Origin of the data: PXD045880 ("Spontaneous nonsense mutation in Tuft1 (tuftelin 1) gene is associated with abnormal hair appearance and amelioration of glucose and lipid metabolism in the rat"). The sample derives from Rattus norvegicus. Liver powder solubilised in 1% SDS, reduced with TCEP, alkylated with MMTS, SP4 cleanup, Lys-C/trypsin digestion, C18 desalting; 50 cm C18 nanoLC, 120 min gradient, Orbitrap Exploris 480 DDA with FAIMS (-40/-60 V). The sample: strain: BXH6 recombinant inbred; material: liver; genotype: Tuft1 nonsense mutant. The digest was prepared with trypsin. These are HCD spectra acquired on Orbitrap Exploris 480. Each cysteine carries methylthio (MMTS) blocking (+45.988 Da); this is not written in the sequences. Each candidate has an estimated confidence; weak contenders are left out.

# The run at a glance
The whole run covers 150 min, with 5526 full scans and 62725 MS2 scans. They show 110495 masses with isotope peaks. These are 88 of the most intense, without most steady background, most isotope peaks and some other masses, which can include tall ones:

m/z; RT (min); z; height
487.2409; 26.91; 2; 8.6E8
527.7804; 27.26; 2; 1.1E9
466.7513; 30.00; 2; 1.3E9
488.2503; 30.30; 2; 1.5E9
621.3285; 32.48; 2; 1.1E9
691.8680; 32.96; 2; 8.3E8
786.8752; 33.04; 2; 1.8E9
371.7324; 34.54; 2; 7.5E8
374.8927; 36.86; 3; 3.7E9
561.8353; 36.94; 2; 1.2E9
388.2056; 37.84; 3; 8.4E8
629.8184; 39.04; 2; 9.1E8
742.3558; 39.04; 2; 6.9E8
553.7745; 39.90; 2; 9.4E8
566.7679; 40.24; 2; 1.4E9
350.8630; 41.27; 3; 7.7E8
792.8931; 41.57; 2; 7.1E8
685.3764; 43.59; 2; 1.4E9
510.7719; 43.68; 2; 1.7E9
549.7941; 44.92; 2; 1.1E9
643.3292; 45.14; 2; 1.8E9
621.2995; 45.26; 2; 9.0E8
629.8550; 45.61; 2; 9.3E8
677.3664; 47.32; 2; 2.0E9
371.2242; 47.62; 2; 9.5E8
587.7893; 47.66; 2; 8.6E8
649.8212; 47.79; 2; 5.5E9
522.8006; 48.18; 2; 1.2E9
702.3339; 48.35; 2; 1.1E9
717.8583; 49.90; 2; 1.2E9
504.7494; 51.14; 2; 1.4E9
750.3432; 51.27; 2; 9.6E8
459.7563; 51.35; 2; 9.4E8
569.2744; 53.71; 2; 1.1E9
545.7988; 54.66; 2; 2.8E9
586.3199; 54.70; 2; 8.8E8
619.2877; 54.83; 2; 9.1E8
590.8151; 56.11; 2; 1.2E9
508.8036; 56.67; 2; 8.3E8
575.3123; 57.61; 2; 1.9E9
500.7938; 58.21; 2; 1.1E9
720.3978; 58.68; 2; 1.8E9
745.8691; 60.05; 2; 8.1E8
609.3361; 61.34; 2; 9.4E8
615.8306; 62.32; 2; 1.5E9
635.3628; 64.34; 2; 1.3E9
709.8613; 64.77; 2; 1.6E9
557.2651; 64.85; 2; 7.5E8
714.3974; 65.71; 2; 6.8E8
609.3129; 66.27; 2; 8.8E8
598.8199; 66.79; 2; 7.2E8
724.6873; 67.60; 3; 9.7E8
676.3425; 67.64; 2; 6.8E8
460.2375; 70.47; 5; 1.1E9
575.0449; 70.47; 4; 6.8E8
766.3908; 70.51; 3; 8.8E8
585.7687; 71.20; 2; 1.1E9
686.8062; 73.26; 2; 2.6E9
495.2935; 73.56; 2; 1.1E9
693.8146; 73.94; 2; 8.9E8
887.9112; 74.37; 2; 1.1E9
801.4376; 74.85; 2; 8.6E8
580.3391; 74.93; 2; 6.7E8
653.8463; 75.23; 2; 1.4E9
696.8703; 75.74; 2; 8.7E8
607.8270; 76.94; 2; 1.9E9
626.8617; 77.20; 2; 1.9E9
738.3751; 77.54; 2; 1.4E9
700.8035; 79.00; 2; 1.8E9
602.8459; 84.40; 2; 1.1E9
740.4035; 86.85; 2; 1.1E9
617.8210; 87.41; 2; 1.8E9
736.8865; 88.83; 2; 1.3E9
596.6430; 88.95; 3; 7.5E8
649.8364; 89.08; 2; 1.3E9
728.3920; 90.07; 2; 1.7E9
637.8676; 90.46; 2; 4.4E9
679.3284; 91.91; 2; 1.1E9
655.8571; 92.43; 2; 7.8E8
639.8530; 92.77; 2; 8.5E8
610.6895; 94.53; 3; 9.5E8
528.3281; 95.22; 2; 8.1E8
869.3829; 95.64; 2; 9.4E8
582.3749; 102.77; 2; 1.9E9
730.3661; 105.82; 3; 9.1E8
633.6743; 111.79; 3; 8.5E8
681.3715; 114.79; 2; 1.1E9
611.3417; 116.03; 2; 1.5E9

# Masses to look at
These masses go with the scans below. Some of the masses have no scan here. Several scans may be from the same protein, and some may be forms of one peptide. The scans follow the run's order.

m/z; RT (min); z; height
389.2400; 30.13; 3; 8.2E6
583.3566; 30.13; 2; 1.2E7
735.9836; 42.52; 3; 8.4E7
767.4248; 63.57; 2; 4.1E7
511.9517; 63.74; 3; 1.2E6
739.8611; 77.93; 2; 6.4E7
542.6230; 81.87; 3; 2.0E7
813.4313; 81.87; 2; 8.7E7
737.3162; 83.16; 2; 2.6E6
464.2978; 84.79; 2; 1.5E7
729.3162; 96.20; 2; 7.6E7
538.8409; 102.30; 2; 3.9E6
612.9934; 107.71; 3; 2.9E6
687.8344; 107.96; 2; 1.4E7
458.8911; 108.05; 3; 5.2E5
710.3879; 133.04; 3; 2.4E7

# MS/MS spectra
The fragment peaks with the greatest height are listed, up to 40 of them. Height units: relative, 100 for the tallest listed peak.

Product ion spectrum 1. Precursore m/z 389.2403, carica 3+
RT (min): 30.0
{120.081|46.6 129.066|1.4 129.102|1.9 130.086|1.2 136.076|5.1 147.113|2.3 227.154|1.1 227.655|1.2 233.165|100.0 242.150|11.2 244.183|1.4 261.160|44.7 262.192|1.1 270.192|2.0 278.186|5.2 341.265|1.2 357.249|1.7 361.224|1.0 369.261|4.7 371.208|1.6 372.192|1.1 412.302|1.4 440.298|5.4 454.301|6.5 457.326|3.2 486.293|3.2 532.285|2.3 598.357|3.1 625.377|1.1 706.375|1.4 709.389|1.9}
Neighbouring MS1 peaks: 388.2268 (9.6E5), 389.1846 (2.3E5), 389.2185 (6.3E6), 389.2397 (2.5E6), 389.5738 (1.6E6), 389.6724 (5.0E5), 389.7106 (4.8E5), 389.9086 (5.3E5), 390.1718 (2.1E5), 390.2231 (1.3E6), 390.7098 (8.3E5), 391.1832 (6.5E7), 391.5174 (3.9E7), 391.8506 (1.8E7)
Possible sequences:
- RLVAQGSPPLK (0.90)
Ions assigned: 129.102 (y(1)-H2O) | 130.086 (y(1)-NH3) | 147.113 (y(1)) | 227.655 (y(4)^2) | 270.192 (b(2)) | 341.265 (a(3)) | 357.249 (y(3)) | 369.261 (b(3)) | 412.302 (a(4)) | 440.298 (b(4)) | 454.301 (y(4)) | 598.357 (y(6)) | 625.377 (b(6)) | 709.389 (y(7)-NH3)

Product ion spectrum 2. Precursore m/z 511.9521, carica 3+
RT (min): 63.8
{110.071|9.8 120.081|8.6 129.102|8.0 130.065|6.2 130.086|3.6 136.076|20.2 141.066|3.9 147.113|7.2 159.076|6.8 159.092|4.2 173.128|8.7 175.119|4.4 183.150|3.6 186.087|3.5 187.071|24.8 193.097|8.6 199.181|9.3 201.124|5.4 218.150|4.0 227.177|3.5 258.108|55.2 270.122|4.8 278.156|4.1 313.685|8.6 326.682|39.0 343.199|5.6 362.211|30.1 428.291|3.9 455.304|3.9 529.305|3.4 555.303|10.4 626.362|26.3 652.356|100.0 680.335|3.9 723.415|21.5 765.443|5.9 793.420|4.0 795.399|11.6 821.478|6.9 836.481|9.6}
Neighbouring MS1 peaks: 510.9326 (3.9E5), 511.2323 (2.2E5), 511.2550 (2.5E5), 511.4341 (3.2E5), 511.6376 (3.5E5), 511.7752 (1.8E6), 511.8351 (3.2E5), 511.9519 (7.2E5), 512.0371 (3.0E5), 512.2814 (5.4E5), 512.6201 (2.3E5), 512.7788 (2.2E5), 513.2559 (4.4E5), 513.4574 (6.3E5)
Possible sequences:
- GQGLTGPSLPPGTPVR (0.90)
Ions assigned: 175.119 (y(1)) | 186.087 (b(2)) | 313.685 (y(6)^2) | 362.211 (y(7)^2) | 529.305 (y(5)) | 626.362 (y(6)) | 680.335 (b(8)-H2O) | 723.415 (y(7)) | 793.420 (b(9)-H2O)
Apparently also in the isolation window: GEALPPWPR (2+, m/z 511.78): 187.071 (b(2)) | 258.108 (b(3)) | 555.303 (y(4)) | 652.356 (y(5)) | 765.443 (y(6)) | 836.481 (y(7))

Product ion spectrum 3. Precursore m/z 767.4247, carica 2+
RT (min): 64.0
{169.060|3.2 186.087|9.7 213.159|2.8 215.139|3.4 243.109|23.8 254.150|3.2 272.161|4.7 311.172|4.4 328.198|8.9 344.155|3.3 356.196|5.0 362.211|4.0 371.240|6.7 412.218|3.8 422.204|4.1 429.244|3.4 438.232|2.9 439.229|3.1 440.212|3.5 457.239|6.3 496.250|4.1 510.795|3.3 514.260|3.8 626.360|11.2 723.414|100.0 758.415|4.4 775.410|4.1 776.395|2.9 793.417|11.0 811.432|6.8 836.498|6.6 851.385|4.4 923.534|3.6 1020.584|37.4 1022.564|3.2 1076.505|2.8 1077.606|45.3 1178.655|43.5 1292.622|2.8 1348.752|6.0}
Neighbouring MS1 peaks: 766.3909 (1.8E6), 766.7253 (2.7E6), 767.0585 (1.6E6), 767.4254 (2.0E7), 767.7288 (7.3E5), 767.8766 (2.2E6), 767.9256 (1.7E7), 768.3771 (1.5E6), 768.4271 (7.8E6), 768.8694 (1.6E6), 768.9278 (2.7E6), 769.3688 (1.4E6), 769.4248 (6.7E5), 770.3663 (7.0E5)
Same neutral mass as scan 2, at another charge and at about the same time. Shared peaks include scan 2's b(2), y(6) and y(7).
Possible sequences:
- GQGLTGPSLPPGTPVR (0.99)
Ions assigned: 169.060 (b(2)-NH3) | 186.087 (b(2)) | 215.139 (int. LT) | 243.109 (b(3)) | 254.150 (int. GLT-H2O) | 272.161 (int. GLT) | 328.198 (a(4)) | 356.196 (b(4)) | 371.240 (y(3)) | 429.244 (a(5)) | 439.229 (b(5)-H2O) | 440.212 (b(5)-NH3) | 457.239 (b(5)) | 496.250 (b(6)-H2O) | 510.795 (y(10)^2) | 514.260 (b(6)) | 626.360 (y(6)) | 723.414 (y(7)) | 758.415 (p-H2O^2) | 793.417 (b(9)-H2O) | 811.432 (b(9)) | 836.498 (y(8)) | 923.534 (y(9)) | 1020.584 (y(10)) | 1077.606 (y(11)) | 1178.655 (y(12)) | 1348.752 (y(14))

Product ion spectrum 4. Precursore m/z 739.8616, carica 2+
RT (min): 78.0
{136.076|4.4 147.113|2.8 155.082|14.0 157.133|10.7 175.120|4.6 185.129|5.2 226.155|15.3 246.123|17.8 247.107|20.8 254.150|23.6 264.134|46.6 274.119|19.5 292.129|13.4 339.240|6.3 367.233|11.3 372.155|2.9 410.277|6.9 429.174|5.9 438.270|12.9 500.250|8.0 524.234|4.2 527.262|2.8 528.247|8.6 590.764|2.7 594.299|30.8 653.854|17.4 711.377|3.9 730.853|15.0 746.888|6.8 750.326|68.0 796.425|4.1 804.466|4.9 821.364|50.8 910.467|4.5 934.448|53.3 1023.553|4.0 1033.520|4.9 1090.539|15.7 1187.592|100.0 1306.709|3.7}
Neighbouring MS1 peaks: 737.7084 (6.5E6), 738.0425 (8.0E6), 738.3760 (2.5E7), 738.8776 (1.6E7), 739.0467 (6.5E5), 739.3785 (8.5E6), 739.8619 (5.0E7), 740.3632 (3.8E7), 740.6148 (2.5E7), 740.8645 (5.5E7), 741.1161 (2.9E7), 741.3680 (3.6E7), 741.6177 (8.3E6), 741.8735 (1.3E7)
Possible sequences:
- QYPGVLAPETCVR (0.99)
Ions assigned: 136.076 (imm. Y) | 155.082 (int. PG) | 157.133 (int. LA-CO) | 175.120 (y(1)) | 185.129 (int. LA) | 254.150 (int. PGV) | 264.134 (a(2)) | 274.119 (b(2)-H2O) | 292.129 (b(2)) | 367.233 (int. PGVL) | 372.155 (b(3)-NH3) | 429.174 (b(4)-NH3) | 438.270 (int. PGVLA) | 524.234 (y(4)) | 527.262 (b(5)-H2O) | 528.247 (b(5)-NH3) | 594.299 (y(11)^2) | 711.377 (b(7)-H2O) | 730.853 (p-H2O^2) | 750.326 (y(6)) | 821.364 (y(7)) | 934.448 (y(8)) | 1033.520 (y(9)) | 1090.539 (y(10)) | 1187.592 (y(11))

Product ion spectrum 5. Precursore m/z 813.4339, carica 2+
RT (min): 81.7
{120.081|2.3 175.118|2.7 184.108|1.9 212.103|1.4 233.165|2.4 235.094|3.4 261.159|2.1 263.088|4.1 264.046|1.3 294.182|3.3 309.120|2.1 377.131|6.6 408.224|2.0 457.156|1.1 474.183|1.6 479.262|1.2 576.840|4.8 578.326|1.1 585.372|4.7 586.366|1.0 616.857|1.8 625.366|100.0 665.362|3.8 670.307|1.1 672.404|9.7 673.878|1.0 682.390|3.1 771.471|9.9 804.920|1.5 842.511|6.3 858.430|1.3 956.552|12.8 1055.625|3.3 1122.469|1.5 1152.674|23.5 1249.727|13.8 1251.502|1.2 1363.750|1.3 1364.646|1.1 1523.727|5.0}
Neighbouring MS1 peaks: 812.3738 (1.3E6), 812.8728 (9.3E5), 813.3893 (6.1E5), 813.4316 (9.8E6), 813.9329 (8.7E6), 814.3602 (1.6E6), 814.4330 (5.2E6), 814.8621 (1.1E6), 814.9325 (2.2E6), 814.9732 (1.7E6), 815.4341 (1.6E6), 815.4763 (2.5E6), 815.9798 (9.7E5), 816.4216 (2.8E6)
Possible sequences:
- LCNPPVNAVSPTVIR (0.99)
Ions assigned: 175.118 (y(1)) | 184.108 (int. NP-CO) | 212.103 (int. NP) | 235.094 (a(2)) | 263.088 (b(2)) | 264.046 (int. CN) | 294.182 (int. PPV) | 377.131 (b(3)) | 408.224 (int. NPPV) | 457.156 (b(4)-NH3) | 474.183 (b(4)) | 479.262 (int. PPVNA) | 576.840 (y(11)^2) | 578.326 (int. PPVNAV) | 585.372 (y(5)) | 616.857 (y(12)-NH3^2) | 625.366 (y(12)^2) | 670.307 (b(6)) | 672.404 (y(6)) | 673.878 (y(13)-NH3^2) | 682.390 (y(13)^2) | 771.471 (y(7)) | 804.920 (p-NH3^2) | 842.511 (y(8)) | 956.552 (y(9)) | 1055.625 (y(10)) | 1152.674 (y(11)) | 1249.727 (y(12))

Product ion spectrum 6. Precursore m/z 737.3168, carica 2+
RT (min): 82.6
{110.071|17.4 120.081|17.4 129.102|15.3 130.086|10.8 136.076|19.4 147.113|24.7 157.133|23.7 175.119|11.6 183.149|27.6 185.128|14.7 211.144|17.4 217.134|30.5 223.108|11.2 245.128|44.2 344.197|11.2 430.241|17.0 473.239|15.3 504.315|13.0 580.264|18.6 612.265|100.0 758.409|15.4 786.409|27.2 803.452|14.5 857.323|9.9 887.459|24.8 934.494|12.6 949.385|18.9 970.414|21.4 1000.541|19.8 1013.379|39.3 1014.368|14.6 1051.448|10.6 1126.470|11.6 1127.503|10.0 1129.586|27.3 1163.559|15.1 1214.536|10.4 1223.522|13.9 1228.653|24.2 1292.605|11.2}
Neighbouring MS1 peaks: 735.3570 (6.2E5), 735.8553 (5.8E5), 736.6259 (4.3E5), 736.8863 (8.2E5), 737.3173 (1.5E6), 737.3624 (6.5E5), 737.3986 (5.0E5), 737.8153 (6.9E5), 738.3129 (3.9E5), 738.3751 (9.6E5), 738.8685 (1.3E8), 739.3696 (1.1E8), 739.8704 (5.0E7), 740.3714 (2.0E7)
Possible sequences:
- YSPLGDM(ox)LCEAGR (0.90)
Ions assigned: 136.076 (imm. Y) | 175.119 (y(1)) | 223.108 (a(2)) | 580.264 (y(11)-CH4SO^2) | 612.265 (y(11)^2) | 949.385 (y(9)-CH4SO) | 1013.379 (y(9)) | 1126.470 (y(10)) | 1223.522 (y(11))

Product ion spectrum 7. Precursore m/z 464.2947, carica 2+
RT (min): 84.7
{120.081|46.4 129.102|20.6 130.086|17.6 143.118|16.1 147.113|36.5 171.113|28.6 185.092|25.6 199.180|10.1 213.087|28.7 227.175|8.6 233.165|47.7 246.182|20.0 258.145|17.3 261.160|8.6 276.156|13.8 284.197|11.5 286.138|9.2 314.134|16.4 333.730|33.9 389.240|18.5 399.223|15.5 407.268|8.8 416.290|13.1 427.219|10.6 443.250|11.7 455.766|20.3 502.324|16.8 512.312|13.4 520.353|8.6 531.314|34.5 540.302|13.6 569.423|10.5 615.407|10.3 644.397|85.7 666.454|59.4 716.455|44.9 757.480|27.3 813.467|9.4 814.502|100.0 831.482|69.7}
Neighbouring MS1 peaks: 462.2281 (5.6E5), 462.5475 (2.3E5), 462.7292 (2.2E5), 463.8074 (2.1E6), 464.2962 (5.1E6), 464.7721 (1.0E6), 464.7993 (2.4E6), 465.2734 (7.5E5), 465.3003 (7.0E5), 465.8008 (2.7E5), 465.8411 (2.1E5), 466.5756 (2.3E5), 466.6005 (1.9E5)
Possible sequences:
- LGILDAVVK (0.90)
Ions assigned: 129.102 (y(1)-H2O) | 130.086 (y(1)-NH3) | 143.118 (a(2)) | 147.113 (y(1)) | 171.113 (b(2)) | 246.182 (y(2)) | 284.197 (b(3)) | 286.138 (int. DAV) | 399.223 (int. GILD) | 416.290 (y(4)) | 512.312 (b(5)) | 531.314 (y(5)) | 644.397 (y(6)) | 757.480 (y(7)) | 814.502 (y(8))

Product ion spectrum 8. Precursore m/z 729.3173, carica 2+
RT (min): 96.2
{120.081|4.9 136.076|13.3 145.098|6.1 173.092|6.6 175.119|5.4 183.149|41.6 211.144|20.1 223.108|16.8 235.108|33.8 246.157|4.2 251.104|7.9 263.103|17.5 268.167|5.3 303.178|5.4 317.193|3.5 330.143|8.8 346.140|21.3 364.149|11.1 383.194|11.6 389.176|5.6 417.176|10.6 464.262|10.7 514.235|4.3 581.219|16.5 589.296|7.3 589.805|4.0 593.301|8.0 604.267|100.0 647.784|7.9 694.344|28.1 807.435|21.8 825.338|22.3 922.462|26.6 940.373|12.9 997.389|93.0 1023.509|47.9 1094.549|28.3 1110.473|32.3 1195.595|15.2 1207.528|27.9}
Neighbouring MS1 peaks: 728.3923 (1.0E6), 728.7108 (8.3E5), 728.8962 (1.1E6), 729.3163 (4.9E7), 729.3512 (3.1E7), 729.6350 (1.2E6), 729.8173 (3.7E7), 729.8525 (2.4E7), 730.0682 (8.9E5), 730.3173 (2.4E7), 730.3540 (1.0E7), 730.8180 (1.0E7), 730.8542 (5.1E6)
Against scan 6, this peptide measures about 16.00 Da lighter. Recurring here: scan 6's y(1). Shifted by that mass, divided by the ion's charge: that scan's y(9) to 997.389, y(10) to 1110.473, y(11) to 1207.528, y(11)^2 to 604.267.
Possible sequences:
- YSPLGDMLCEAGR (0.99)
Ions assigned: 136.076 (imm. Y) | 175.119 (y(1)) | 183.149 (int. PL-CO) | 211.144 (int. PL) | 223.108 (a(2)) | 251.104 (b(2)) | 268.167 (int. PLG) | 303.178 (y(3)) | 330.143 (b(3)-H2O) | 383.194 (int. PLGD) | 514.235 (int. PLGDM) | 581.219 (y(5)) | 604.267 (y(11)^2) | 647.784 (y(12)^2) | 825.338 (y(7)) | 940.373 (y(8)) | 997.389 (y(9)) | 1110.473 (y(10)) | 1207.528 (y(11))
Apparently also in the isolation window: DFTATDLTEFAAR (2+, m/z 729.35): 246.157 (y(2)) | 263.103 (b(2)) | 317.193 (y(3)) | 364.149 (b(3)) | 464.262 (y(4)) | 593.301 (y(5)) | 807.435 (y(7)) | 922.462 (y(8)) | 1023.509 (y(9)) | 1094.549 (y(10)) | 1195.595 (y(11))

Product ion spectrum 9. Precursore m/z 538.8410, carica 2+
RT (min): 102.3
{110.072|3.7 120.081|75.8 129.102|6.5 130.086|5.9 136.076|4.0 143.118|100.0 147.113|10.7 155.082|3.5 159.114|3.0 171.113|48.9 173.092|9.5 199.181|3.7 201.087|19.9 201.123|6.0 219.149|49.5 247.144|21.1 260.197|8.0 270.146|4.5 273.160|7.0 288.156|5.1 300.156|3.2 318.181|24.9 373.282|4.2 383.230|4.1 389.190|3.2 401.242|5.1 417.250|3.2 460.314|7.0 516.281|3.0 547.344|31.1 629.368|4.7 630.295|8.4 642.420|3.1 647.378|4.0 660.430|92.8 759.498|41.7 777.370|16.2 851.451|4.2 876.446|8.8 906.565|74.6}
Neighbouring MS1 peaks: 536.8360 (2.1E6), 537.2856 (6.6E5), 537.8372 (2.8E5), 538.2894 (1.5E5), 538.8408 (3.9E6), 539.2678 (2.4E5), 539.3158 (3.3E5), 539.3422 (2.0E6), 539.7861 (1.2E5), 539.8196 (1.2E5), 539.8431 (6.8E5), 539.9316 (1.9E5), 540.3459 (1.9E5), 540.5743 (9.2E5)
Possible sequences:
- AVFVLSSLLK (0.99)
Ions assigned: 120.081 (imm. F) | 129.102 (y(1)-H2O) | 130.086 (y(1)-NH3) | 143.118 (a(2)) | 147.113 (y(1)) | 171.113 (b(2)) | 201.123 (int. LS) | 219.149 (int. VF-CO) | 247.144 (int. VF) | 260.197 (y(2)) | 270.146 (int. LSS-H2O) | 288.156 (int. LSS) | 318.181 (b(3)) | 373.282 (y(3)) | 401.242 (int. LSSL) | 417.250 (b(4)) | 460.314 (y(4)) | 547.344 (y(5)) | 642.420 (y(6)-H2O) | 660.430 (y(6)) | 759.498 (y(7)) | 906.565 (y(8))

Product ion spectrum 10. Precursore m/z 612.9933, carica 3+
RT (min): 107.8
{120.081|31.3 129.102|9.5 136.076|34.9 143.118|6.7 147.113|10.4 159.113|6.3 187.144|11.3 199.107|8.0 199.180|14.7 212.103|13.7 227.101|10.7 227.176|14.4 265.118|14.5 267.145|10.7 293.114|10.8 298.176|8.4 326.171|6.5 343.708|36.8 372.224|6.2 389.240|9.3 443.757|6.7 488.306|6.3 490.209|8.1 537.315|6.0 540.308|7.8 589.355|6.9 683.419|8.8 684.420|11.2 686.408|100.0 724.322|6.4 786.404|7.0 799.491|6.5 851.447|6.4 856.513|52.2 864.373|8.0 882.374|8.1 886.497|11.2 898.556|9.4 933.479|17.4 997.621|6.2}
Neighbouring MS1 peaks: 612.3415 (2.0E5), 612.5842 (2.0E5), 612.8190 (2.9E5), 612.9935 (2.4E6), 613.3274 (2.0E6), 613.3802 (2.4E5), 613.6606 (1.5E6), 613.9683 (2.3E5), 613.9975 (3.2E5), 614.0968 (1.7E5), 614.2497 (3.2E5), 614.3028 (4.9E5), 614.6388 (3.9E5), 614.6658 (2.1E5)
Possible sequences:
- GGPMFYAASVGLPTVLEK (0.99)
Ions assigned: 120.081 (imm. F) | 129.102 (y(1)-H2O) | 136.076 (imm. Y) | 147.113 (y(1)) | 199.107 (int. PT) | 212.103 (b(3)) | 298.176 (int. PTV) | 343.708 (y(6)^2) | 389.240 (y(3)) | 488.306 (y(4)) | 490.209 (b(5)) | 589.355 (y(5)) | 686.408 (y(6)) | 799.491 (y(7)) | 856.513 (y(8)) | 864.373 (b(9)-H2O) | 882.374 (b(9))

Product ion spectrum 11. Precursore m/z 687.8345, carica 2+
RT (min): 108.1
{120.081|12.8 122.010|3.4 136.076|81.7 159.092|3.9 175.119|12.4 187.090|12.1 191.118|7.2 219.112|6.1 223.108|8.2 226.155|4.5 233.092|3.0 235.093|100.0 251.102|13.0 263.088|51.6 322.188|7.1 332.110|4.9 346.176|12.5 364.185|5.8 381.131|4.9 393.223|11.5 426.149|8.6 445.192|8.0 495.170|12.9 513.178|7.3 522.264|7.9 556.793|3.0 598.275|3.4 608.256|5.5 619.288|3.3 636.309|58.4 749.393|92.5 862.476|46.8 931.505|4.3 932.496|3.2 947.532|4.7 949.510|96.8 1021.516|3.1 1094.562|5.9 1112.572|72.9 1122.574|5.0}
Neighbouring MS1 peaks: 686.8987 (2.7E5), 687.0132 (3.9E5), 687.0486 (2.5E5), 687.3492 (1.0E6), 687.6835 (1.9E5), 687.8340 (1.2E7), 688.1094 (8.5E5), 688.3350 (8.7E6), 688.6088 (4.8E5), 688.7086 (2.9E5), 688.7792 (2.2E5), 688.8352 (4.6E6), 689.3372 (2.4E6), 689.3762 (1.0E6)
Possible sequences:
- CLYSLINEAFR (0.99)
Ions assigned: 120.081 (imm. F) | 122.010 (a(1)) | 136.076 (imm. Y) | 175.119 (y(1)) | 191.118 (int. AF-CO) | 219.112 (int. AF) | 223.108 (int. YS-CO) | 233.092 (int. YS-H2O) | 235.093 (a(2)) | 251.102 (int. YS) | 263.088 (b(2)) | 322.188 (y(2)) | 346.176 (int. LYS-H2O) | 364.185 (int. LYS) | 393.223 (y(3)) | 426.149 (b(3)) | 495.170 (b(4)-H2O) | 513.178 (b(4)) | 522.264 (y(4)) | 556.793 (y(9)^2) | 608.256 (b(5)-H2O) | 619.288 (y(5)-NH3) | 636.309 (y(5)) | 749.393 (y(6)) | 862.476 (y(7)) | 931.505 (y(8)-H2O) | 949.510 (y(8)) | 1094.562 (y(9)-H2O) | 1112.572 (y(9))

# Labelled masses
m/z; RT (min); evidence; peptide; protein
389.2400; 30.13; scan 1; RLVAQGSPPLK; Ehhadh
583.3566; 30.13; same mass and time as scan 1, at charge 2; RLVAQGSPPLK; Ehhadh
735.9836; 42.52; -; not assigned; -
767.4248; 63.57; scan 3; GQGLTGPSLPPGTPVR; Ehhadh
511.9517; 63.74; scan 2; GQGLTGPSLPPGTPVR; Ehhadh
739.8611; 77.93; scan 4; QYPGVLAPETCVR; Ehhadh
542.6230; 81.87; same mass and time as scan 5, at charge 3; LCNPPVNAVSPTVIR; Ehhadh
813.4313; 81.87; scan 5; LCNPPVNAVSPTVIR; Ehhadh
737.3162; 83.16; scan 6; YSPLGDM(ox)LCEAGR; Ehhadh
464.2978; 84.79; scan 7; LGILDAVVK; Ehhadh
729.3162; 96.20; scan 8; YSPLGDMLCEAGR; Ehhadh
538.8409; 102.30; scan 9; AVFVLSSLLK; Scfd2
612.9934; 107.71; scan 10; GGPMFYAASVGLPTVLEK; Ehhadh
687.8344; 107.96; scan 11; CLYSLINEAFR; Ehhadh
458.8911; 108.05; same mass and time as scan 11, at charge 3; CLYSLINEAFR; Ehhadh
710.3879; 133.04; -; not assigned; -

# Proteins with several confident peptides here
- Scans 1, 2, 3, 4, 5, 6, 7, 8, 10 and 11: 8 peptides of Peroxisomal bifunctional enzyme (Ehhadh, P07896). These scans cover residues 16-30, 165-173, 222-234, 535-550, 557-569, 622-632, 660-677 and 699-709 of its 722 residues.